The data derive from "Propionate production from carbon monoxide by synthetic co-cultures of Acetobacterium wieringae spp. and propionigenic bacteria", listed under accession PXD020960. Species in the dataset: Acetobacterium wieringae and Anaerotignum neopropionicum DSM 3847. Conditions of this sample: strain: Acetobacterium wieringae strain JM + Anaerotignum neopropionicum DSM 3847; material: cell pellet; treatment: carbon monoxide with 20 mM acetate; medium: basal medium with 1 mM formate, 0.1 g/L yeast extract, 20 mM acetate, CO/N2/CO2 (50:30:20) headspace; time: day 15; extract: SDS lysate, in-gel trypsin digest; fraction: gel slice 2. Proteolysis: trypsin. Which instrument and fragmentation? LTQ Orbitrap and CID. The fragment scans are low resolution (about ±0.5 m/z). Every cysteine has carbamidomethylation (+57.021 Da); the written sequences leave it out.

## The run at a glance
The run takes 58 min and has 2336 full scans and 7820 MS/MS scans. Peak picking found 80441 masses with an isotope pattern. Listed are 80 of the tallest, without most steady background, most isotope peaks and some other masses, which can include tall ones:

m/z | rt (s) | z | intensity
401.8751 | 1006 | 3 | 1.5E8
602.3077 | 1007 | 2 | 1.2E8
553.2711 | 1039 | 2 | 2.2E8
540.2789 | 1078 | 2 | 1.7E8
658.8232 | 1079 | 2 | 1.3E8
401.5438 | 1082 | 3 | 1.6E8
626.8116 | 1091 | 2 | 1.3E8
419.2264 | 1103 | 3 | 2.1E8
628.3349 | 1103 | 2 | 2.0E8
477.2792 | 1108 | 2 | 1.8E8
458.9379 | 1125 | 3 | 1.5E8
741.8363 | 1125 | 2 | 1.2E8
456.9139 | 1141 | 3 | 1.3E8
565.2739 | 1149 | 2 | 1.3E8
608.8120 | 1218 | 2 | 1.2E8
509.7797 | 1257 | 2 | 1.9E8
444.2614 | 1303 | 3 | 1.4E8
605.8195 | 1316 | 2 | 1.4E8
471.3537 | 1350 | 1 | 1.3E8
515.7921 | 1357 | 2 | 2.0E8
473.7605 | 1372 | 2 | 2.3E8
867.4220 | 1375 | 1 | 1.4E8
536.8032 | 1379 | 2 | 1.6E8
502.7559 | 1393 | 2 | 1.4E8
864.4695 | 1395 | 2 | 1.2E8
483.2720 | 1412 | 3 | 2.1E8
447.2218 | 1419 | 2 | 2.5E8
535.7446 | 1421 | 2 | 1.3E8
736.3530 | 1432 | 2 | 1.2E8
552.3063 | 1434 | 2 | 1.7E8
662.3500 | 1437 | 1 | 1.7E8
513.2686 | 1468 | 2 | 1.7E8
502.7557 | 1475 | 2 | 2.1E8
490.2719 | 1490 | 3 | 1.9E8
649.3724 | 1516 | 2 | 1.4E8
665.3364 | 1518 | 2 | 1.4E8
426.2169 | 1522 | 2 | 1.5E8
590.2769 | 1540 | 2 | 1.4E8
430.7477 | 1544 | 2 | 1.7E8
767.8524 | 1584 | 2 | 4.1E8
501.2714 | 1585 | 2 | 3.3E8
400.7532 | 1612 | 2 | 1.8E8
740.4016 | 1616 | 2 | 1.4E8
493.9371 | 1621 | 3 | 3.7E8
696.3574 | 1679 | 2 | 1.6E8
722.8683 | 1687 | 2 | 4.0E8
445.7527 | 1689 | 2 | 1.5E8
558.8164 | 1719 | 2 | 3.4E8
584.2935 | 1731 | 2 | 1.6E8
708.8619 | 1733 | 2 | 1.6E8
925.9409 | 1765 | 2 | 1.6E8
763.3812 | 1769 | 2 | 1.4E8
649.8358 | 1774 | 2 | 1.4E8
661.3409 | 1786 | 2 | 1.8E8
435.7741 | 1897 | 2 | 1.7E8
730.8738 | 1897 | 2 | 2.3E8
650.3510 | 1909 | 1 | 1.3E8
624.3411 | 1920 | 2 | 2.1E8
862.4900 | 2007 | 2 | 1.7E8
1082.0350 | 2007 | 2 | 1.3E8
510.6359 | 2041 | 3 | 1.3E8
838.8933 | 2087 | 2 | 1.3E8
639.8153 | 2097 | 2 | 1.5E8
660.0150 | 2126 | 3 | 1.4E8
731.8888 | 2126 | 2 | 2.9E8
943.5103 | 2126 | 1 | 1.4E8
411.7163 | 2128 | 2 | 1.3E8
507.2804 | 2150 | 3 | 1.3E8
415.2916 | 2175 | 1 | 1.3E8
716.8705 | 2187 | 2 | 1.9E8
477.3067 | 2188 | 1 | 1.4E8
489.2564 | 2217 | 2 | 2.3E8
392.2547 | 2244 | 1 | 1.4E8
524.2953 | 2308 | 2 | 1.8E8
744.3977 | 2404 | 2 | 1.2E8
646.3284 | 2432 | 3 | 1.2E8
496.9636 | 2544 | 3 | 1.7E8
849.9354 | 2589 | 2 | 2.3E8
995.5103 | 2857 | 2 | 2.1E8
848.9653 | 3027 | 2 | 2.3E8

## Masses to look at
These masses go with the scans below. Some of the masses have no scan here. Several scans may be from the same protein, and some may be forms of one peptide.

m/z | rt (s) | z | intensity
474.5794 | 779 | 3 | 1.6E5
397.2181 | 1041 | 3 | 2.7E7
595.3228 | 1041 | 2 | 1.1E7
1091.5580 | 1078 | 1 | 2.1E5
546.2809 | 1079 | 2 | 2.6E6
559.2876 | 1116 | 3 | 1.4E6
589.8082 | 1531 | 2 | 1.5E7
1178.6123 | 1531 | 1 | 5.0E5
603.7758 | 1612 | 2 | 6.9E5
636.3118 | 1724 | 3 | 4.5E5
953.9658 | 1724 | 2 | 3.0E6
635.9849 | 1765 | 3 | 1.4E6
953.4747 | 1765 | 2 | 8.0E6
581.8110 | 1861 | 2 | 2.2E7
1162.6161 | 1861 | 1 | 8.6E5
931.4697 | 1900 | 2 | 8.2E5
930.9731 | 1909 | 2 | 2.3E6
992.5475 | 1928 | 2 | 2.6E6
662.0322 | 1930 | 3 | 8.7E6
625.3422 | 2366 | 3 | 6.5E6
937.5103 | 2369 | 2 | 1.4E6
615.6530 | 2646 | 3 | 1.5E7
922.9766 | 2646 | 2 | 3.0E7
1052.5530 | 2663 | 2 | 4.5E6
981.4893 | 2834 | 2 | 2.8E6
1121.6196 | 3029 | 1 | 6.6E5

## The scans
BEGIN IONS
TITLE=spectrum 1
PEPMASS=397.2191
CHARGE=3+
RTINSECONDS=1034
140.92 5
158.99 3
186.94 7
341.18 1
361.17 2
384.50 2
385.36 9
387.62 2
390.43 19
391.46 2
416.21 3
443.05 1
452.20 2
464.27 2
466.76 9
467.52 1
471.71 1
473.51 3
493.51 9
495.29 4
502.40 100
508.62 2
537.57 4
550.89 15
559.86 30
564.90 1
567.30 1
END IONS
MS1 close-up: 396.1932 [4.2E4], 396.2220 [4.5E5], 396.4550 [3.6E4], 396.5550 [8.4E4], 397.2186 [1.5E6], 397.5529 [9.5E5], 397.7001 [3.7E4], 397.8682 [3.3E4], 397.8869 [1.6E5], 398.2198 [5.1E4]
First choice: ADATNLKDTIK
Posterior probability: 99%
From: Flagellar hook-associated protein 2 (FXB42_08965, A0A5D0WPJ0, Acetobacterium wieringae)
Interpreted peaks: y9++ 502.40; y10++ 559.86; y10-H2O++ 550.89; y8++ 466.76; y9-H2O++ 493.51; b2 186.94; y7++ 416.21; a2 158.99

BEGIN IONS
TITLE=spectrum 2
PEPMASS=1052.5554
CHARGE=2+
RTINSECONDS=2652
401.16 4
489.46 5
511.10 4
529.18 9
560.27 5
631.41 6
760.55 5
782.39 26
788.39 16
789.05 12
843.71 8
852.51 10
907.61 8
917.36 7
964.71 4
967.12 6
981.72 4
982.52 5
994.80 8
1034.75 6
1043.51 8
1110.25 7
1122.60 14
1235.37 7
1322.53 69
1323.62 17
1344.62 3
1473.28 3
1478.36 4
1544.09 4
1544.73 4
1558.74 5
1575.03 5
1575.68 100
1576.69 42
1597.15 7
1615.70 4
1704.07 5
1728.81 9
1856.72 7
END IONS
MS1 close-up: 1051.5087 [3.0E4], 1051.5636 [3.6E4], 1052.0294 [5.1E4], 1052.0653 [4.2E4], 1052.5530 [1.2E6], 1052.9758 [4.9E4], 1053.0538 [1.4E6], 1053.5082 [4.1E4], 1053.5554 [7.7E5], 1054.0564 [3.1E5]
First choice: TAVEQPGVSIQSFEAALQTK
Posterior probability: 99%
From: Flagellar hook-associated protein 2 (FXB42_08965, A0A5D0WPJ0, Acetobacterium wieringae)
Interpreted peaks: y15 1575.68; y12 1322.53; y15 isotope 1576.69; b8 782.39; y12 isotope 1323.62; y15++ 788.39; y10 1122.60; y16++ or b9-NH3 852.51; b17 1728.81; b5 529.18; y8 907.61; p-H2O++ 1043.51; b18 1856.72; y6 631.41; y5 560.27; b10 982.52; y15-NH3 1558.74; y16 1704.07; y4 489.46; y7 760.55; b16 1615.70; b5-H2O 511.10; b15 1544.73; b4 401.16; b13 1344.62

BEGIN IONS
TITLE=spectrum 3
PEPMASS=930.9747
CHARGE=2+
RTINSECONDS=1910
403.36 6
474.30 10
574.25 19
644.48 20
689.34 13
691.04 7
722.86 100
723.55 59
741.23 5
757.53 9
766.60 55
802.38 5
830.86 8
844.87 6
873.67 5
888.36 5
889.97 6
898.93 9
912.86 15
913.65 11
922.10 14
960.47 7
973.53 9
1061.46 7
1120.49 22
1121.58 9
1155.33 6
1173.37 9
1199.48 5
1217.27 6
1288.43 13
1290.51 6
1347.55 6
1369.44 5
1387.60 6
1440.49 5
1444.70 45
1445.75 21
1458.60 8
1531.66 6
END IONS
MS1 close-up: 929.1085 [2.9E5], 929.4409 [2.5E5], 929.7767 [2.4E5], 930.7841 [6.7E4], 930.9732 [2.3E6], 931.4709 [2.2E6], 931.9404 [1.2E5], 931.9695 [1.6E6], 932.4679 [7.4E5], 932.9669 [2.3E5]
First choice: VTESPGGLM(+15.99)ESLGLAGAGAK
Posterior probability: 99%
From: Flagellar hook-associated protein 2 (FXB42_08965, A0A5D0WPJ0, Acetobacterium wieringae)
Interpreted peaks: y16++ 722.86; y17++ 766.60; y16 1444.70; y12 1120.49; y16 isotope 1445.75; y8 644.48; p-H2O++ 922.10; y6 474.30; y11 973.53; y12 isotope 1121.58; y9 757.53; b15 1458.60; y18++ 830.86; y17 1531.66; y5 403.36; y14 1290.51; y15 1347.55; b14 1387.60; b12-H2O 1199.48; b15-H2O 1440.49; b8 741.23; b9 888.36

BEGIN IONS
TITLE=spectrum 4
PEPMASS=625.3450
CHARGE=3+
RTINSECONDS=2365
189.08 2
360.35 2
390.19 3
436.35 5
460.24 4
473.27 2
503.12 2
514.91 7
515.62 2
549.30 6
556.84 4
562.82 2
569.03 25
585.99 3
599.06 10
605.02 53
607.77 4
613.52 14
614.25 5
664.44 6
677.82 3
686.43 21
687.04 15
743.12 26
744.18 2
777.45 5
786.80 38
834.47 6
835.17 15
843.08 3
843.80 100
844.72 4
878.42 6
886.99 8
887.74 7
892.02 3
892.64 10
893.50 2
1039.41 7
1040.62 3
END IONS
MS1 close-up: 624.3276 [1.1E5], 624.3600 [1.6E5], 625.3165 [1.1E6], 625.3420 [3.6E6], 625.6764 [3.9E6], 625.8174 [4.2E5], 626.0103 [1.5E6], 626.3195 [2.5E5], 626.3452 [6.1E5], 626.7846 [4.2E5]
First choice: TSNSIEVDGVKIELLEK
Posterior probability: 99%
From: Flagellar hook-associated protein 2 (FXB42_08965, A0A5D0WPJ0, Acetobacterium wieringae)
Interpreted peaks: y15++ 843.80; y14++ 786.80; y13++ 743.12; y12++ 686.43; b13++ 687.04; y16++ 886.99; y9++ 514.91; y15-H2O++ 834.47; y14-H2O++ 777.45; b4 390.19; b2 189.08; b5 503.12

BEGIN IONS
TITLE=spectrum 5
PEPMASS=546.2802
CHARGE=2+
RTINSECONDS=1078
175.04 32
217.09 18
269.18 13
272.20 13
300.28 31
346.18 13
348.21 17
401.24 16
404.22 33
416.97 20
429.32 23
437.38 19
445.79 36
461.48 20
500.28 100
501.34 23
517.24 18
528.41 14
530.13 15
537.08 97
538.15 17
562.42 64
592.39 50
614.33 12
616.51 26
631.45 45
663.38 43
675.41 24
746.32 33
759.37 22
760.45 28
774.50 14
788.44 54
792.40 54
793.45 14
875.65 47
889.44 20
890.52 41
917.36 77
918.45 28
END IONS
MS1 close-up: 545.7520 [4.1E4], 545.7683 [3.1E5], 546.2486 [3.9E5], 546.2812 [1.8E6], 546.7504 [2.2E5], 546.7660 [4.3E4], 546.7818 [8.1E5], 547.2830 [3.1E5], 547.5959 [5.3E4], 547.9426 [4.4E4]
First choice: SEEAITINSK
Posterior probability: 99%
From: Flagellar hook-associated protein 2 (FXB42_08965, A0A5D0WPJ0, Acetobacterium wieringae)
Interpreted peaks: p-H2O++ 537.08; y5 562.42; y8 875.65; b6 631.45; y7 746.32; y6 675.41; y4 461.48; b2 217.09; y3 348.21; b5 530.13; b3 346.18

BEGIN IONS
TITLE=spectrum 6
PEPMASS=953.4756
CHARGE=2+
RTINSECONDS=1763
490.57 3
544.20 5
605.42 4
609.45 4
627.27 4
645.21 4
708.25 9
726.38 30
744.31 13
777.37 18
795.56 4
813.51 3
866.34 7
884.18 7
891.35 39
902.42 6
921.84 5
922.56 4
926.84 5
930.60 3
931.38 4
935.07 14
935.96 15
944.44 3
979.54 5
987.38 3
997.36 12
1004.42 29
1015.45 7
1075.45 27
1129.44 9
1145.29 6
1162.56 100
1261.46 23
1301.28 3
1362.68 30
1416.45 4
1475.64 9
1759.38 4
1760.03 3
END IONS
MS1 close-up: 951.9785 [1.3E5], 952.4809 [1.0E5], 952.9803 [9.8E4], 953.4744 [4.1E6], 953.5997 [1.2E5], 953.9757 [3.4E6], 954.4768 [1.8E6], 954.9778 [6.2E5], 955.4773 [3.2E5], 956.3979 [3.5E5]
First choice: ASGSQLTVSALNGDDTLEK
Posterior probability: 99%
From: Flagellar hook-associated protein 2 (FXB42_08965, A0A5D0WPJ0, Acetobacterium wieringae)
Interpreted peaks: y11 1162.56; y8 891.35; y13 1362.68; b8-H2O 726.38; y9 1004.42; y10 1075.45; y12 1261.46; y7 777.37; b8 744.31; b11-H2O 997.36; b12 1129.44; y14 1475.64; b11 1015.45; b10 902.42; b6 544.20; b7-H2O 627.27; b15 1416.45; y5 605.42; b7 645.21; p-H2O++ 944.44

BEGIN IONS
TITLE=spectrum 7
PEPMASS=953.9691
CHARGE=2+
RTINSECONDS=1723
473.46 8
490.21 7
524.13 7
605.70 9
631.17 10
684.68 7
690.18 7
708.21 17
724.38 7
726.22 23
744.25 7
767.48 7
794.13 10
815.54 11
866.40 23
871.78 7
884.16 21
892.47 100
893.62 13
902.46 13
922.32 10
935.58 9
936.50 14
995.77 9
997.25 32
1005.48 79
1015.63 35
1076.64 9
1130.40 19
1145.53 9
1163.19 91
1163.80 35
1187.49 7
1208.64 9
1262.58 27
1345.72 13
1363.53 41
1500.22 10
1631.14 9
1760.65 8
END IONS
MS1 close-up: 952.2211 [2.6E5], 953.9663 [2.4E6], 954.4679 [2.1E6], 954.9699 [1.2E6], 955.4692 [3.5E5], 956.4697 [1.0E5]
Compared with scan 6, this peptide measures about 0.99 Da heavier. Recurring here: that scan's b8, b10 and b11.
First choice: ASGSQLTVSALN(+0.98)GDDTLEK
Posterior probability: 98%
From: Flagellar hook-associated protein 2 (FXB42_08965, A0A5D0WPJ0, Acetobacterium wieringae)
Interpreted peaks: y8 892.47; y11 1163.19; y9 1005.48; y13 1363.53; b11 1015.63; y12 1262.58; b8-H2O 726.22; b12 1130.40; b10 902.46; y13-H2O 1345.72; y8 isotope 893.62; y15-H2O++ 794.13; y10 1076.64; y11-H2O 1145.53; b18 1760.65; y4 490.21; b8 744.25; b13 1187.49

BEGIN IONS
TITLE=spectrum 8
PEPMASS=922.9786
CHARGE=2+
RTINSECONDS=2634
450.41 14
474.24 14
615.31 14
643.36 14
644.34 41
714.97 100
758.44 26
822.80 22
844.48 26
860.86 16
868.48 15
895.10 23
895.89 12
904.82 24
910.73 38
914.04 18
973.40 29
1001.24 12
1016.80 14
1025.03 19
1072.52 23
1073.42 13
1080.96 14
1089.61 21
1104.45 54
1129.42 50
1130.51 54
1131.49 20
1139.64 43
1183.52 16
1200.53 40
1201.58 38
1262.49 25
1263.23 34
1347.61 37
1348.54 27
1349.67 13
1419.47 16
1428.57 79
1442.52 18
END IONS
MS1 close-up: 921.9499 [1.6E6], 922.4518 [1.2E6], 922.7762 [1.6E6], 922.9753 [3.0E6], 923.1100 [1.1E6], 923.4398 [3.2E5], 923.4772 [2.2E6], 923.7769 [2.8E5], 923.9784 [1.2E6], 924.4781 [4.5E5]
Against scan 3, the neutral mass is about 15.99 Da lighter. The peaks in common include scan 3's y6, y8 and y11. Moved by the same mass, divided by the ion's charge: scan 3's b15 to 1442.52, y12 to 1104.45, y16 to 1428.57, y16++ to 714.97, y17++ to 758.44.
First choice: VTESPGGLMESLGLAGAGAK
Posterior probability: 90%
From: Flagellar hook-associated protein 2 (FXB42_08965, A0A5D0WPJ0, Acetobacterium wieringae)
Interpreted peaks: y16++ 714.97; y16 1428.57; y12 1104.45; y8 644.34; y11 973.40; y10 844.48; y17++ 758.44; y18++ 822.80; p-H2O++ 914.04; b15 1442.52; b12-H2O 1183.52; y6 474.24; b10 1001.24

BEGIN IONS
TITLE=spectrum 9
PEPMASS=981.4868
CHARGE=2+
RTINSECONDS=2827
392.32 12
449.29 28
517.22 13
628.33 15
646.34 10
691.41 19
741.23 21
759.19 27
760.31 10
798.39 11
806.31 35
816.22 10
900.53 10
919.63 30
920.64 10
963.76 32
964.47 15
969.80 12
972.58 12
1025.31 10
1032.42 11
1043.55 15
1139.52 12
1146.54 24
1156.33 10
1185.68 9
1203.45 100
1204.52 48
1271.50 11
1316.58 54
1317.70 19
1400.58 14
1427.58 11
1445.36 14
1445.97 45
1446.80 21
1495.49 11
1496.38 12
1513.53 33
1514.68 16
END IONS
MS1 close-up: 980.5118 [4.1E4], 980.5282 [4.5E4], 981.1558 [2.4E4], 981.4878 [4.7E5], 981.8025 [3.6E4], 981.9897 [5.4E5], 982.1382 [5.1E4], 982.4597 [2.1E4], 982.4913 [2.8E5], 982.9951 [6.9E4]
First choice: SGSDAVEIGNLLDEIGTGSK
Posterior probability: 99%
From: Flagellar hook-associated protein 2 (FXB42_08965, A0A5D0WPJ0, Acetobacterium wieringae)
Interpreted peaks: y12 1203.45; y13 1316.58; y12 isotope 1204.52; y14 1445.97; y8 806.31; b15 1513.53; y9 919.63; y5 449.29; b8 759.19; y11 1146.54; y14 isotope 1446.80; b8-H2O 741.23; y7 691.41; y13 isotope 1317.70; b15 isotope 1514.68; b11 1043.55; b7-H2O 628.33; b14 1400.58; b6 517.22; y4 392.32; p-H2O++ 972.58; b12-NH3 1139.52; b9-H2O 798.39; y10 1032.42; b13 1271.50; b9 816.22; b11-H2O 1025.31; b12 1156.33; b7 646.34; b8 isotope 760.31; y18-H2O++ 900.53; y9 isotope 920.64

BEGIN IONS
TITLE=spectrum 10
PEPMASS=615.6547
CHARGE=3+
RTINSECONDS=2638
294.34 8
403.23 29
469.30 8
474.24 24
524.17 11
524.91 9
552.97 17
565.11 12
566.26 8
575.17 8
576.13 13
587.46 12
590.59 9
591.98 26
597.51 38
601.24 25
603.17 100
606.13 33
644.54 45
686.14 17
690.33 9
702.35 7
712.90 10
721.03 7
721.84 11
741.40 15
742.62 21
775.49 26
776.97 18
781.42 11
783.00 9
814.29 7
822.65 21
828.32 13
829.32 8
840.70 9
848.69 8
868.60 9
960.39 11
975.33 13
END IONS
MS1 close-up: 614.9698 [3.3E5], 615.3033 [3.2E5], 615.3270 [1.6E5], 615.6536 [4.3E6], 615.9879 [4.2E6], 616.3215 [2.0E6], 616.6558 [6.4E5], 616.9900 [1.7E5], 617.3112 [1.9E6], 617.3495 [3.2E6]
Compared with scan 3, the neutral mass is about 15.99 Da lighter. Recurring here: that scan's b8, y5, y6 and y8.
First choice: VTESPGGLMESLGLAGAGAK
Posterior probability: 90%
From: Flagellar hook-associated protein 2 (FXB42_08965, A0A5D0WPJ0, Acetobacterium wieringae)
Interpreted peaks: y8 644.54; y5 403.23; b12++ 601.24; y6 474.24; b17-H2O++ 776.97; y12++ 552.97; b8 741.40; y7 587.46; b15++ 721.84; b15-H2O++ 712.90; y7++ 294.34

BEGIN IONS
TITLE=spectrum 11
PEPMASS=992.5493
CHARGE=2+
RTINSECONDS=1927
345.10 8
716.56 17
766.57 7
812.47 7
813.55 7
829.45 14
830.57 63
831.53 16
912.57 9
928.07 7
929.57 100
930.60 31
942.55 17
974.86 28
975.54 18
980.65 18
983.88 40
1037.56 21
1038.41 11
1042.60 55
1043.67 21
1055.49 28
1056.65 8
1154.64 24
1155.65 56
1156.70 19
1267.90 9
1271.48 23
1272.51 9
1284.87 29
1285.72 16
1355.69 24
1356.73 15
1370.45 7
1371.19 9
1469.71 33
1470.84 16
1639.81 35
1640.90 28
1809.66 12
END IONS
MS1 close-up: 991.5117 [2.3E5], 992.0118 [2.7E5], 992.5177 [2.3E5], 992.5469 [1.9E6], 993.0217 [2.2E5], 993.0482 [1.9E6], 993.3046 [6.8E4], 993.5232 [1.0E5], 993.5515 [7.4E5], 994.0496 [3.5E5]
First choice: KTDGLNAELIVNNQSIVR
Posterior probability: 99%
From: Flagellar hook-associated protein 2 (FXB42_08965, A0A5D0WPJ0, Acetobacterium wieringae)
Interpreted peaks: y8 929.57; y7 830.57; y10 1155.65; y9 1042.60; p-H2O++ 983.88; y15 1639.81; y13 1469.71; y8 isotope 930.60; y11 1284.87; y15 isotope 1640.90; b10 1055.49; b11 1154.64; y12 1355.69; y9 isotope 1043.67; b10-H2O 1037.56; y10 isotope 1156.70; b9 942.55; y6 716.56; y13 isotope 1470.84; y11 isotope 1285.72; y7 isotope 831.53; y12 isotope 1356.73; b8 829.45; b10-H2O isotope 1038.41; y8-NH3 912.57; b3 345.10; b10 isotope 1056.65

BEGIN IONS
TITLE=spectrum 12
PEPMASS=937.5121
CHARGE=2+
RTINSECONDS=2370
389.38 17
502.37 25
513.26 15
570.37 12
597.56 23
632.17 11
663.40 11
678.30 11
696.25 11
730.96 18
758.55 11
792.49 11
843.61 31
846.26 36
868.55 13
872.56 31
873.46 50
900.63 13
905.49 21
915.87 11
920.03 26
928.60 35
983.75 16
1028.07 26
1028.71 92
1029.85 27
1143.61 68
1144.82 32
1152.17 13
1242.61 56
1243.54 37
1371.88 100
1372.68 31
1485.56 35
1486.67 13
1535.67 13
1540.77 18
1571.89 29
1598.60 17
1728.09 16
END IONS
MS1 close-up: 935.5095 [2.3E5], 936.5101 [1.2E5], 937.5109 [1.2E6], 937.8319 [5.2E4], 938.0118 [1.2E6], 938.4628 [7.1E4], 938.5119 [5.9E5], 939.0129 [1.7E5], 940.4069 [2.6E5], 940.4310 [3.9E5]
First choice: TSNSIEVDGVKIELLEK
Posterior probability: 99%
From: Flagellar hook-associated protein 2 (FXB42_08965, A0A5D0WPJ0, Acetobacterium wieringae)
Interpreted peaks: y12 1371.88; y9 1028.71; y10 1143.61; y11 1242.61; b8 846.26; b14 1485.56; p-H2O++ 928.60; y15++ 843.61; y7 872.56; y14 1571.89; y9 isotope 1029.85; y4 502.37; y3 389.38; b15 1598.60; b16 1728.09; b14 isotope 1486.67; b6 632.17

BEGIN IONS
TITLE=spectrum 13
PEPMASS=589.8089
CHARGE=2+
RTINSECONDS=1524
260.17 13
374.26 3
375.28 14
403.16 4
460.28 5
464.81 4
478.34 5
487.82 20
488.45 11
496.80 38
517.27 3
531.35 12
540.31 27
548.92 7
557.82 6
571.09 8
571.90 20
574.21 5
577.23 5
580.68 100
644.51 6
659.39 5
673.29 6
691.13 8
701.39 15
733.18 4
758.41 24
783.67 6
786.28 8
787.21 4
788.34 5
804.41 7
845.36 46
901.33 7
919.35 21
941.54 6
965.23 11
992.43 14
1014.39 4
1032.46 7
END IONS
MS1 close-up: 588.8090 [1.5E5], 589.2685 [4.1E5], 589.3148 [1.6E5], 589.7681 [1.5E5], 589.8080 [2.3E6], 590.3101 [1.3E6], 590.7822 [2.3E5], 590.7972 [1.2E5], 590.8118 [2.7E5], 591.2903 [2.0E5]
First choice: VSM(+15.99)SGGGVLDLK
Posterior probability: 99%
From: Flagellar hook-associated protein 2 (FXB42_08965, A0A5D0WPJ0, Acetobacterium wieringae)
Interpreted peaks: p-H2O++ 580.68; y9 845.36; y10++ 496.80; y11++ 540.31; y8 758.41; b10 919.35; y10-H2O++ 487.82; y7 701.39; y10 992.43; y3 375.28; y2 260.17; y11-H2O++ 531.35; y4 488.45; b9-H2O 786.28; b8 691.13; b9 804.41; b11 1032.46; b10-H2O 901.33; y6 644.51; b8-H2O 673.29; b5 478.34; b7-H2O 574.21; b5-H2O 460.28; b11-H2O 1014.39; b9-H2O isotope 787.21; b4-H2O 403.16; b6-H2O 517.27

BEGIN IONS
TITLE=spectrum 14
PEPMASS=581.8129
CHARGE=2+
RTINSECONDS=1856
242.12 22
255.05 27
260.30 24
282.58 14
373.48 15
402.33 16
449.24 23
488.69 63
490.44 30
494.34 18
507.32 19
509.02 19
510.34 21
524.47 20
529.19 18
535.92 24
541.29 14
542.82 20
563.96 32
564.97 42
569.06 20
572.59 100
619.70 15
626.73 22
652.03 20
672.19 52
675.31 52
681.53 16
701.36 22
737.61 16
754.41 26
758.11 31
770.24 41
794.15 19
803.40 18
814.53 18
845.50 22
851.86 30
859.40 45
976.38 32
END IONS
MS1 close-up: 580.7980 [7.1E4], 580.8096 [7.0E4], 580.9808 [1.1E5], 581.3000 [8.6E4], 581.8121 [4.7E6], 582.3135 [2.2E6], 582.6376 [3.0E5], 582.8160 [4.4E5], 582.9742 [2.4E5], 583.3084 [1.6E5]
Against scan 13, the neutral mass is about 15.99 Da lighter. Recurring here: that scan's y2, y7, y8 and y9. Shifted by that mass, divided by the ion's charge: that scan's b8 to 675.31, y10 to 976.38, y10++ to 488.69.
First choice: VSMSGGGVLDLK
Posterior probability: 99%
From: Flagellar hook-associated protein 2 (FXB42_08965, A0A5D0WPJ0, Acetobacterium wieringae)
Interpreted peaks: p-H2O++ 572.59; y10++ 488.69; b8 675.31; y10 976.38; y8 758.11; y2 260.30; y9 845.50; y2-H2O 242.12; y7 701.36

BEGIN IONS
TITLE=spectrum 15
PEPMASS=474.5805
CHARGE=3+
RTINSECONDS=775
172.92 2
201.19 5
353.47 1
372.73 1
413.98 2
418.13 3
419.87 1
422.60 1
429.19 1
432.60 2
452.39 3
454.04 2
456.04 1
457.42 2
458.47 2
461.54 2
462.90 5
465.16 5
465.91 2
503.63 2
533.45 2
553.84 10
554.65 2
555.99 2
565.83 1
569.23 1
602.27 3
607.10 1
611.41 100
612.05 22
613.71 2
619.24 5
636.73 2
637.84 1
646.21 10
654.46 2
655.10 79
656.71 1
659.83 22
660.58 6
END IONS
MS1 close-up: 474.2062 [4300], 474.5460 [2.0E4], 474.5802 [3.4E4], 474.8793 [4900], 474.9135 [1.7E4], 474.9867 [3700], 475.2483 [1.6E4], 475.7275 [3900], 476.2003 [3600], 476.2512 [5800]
First choice: LSDGQTDRISTTK
Posterior probability: 95%
From: Flagellar hook-associated protein 2 (FXB42_08965, A0A5D0WPJ0, Acetobacterium wieringae)
Interpreted peaks: y11++ 611.41; y12++ 655.10; y10++ 553.84; y12-H2O++ or y12-NH3++ 646.21; b2 201.19; y4-H2O 418.13; b6 602.27; y8-H2O++ 452.39

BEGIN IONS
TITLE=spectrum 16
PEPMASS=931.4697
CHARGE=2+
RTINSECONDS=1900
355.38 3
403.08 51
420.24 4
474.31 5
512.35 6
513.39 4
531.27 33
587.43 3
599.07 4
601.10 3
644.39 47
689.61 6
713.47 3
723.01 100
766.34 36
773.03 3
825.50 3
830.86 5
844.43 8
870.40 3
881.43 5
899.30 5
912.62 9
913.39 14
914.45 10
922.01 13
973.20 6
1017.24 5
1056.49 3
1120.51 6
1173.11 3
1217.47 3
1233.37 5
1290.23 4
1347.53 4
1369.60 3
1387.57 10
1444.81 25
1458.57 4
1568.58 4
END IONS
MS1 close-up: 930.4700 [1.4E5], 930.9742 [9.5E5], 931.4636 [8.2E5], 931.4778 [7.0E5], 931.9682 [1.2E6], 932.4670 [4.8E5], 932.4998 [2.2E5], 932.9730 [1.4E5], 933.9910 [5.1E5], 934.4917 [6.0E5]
First choice: VTESPGGLM(+15.99)ESLGLAGAGAK selected as M+1
Posterior probability: 99%
From: Flagellar hook-associated protein 2 (FXB42_08965, A0A5D0WPJ0, Acetobacterium wieringae)
Interpreted peaks: y16++ 723.01; y5 403.08; y8 644.39; y17++ 766.34; y16 1444.81; p-H2O++ 922.01; b14 1387.57; y10 844.43; y12 1120.51; y19++ 881.43; b10 1017.24; y13 1233.37; y6 474.31; y18++ 830.86; b17-H2O 1568.58; b15 1458.57; y15 1347.53; b14-H2O 1369.60; b12 1217.47; y7 587.43; b9-H2O 870.40; a8 713.47

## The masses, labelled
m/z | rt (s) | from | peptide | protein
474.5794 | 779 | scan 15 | LSDGQTDRISTTK | Flagellar hook-associated protein 2 (A0A5D0WPJ0)
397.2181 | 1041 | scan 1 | ADATNLKDTIK | Flagellar hook-associated protein 2 (A0A5D0WPJ0)
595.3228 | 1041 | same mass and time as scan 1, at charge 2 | ADATNLKDTIK | Flagellar hook-associated protein 2 (A0A5D0WPJ0)
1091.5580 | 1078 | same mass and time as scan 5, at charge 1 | SEEAITINSK | Flagellar hook-associated protein 2 (A0A5D0WPJ0)
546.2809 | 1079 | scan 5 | SEEAITINSK | Flagellar hook-associated protein 2 (A0A5D0WPJ0)
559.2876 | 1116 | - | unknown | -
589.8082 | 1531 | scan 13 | VSM(+15.99)SGGGVLDLK | Flagellar hook-associated protein 2 (A0A5D0WPJ0)
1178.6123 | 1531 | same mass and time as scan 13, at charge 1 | VSM(+15.99)SGGGVLDLK | Flagellar hook-associated protein 2 (A0A5D0WPJ0)
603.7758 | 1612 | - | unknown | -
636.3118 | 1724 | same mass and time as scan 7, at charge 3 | ASGSQLTVSALN(+0.98)GDDTLEK | Flagellar hook-associated protein 2 (A0A5D0WPJ0)
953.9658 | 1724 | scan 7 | ASGSQLTVSALN(+0.98)GDDTLEK | Flagellar hook-associated protein 2 (A0A5D0WPJ0)
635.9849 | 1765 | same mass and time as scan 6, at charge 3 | ASGSQLTVSALNGDDTLEK | Flagellar hook-associated protein 2 (A0A5D0WPJ0)
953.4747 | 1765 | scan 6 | ASGSQLTVSALNGDDTLEK | Flagellar hook-associated protein 2 (A0A5D0WPJ0)
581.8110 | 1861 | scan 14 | VSMSGGGVLDLK | Flagellar hook-associated protein 2 (A0A5D0WPJ0)
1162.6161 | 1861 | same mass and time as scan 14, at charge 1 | VSMSGGGVLDLK | Flagellar hook-associated protein 2 (A0A5D0WPJ0)
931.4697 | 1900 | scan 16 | VTESPGGLM(+15.99)ESLGLAGAGAK selected as M+1 | Flagellar hook-associated protein 2 (A0A5D0WPJ0)
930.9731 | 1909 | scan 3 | VTESPGGLM(+15.99)ESLGLAGAGAK | Flagellar hook-associated protein 2 (A0A5D0WPJ0)
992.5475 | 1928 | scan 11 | KTDGLNAELIVNNQSIVR | Flagellar hook-associated protein 2 (A0A5D0WPJ0)
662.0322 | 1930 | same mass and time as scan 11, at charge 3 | KTDGLNAELIVNNQSIVR | Flagellar hook-associated protein 2 (A0A5D0WPJ0)
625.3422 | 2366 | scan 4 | TSNSIEVDGVKIELLEK | Flagellar hook-associated protein 2 (A0A5D0WPJ0)
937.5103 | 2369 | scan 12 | TSNSIEVDGVKIELLEK | Flagellar hook-associated protein 2 (A0A5D0WPJ0)
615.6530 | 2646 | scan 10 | VTESPGGLMESLGLAGAGAK | Flagellar hook-associated protein 2 (A0A5D0WPJ0)
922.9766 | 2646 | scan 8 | VTESPGGLMESLGLAGAGAK | Flagellar hook-associated protein 2 (A0A5D0WPJ0)
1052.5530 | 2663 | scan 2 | TAVEQPGVSIQSFEAALQTK | Flagellar hook-associated protein 2 (A0A5D0WPJ0)
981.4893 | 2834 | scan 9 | SGSDAVEIGNLLDEIGTGSK | Flagellar hook-associated protein 2 (A0A5D0WPJ0)
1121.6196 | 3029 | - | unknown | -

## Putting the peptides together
- Scans 1, 2, 3, 4, 5, 6, 7, 8, 9, 10, 11, 12, 13, 14, 15 and 16: 10 peptides of Flagellar hook-associated protein 2 (FXB42_08965, A0A5D0WPJ0, Acetobacterium wieringae). These scans cover residues 143-162, 183-202, 219-249, 252-264 and 339-414 of its 634 residues.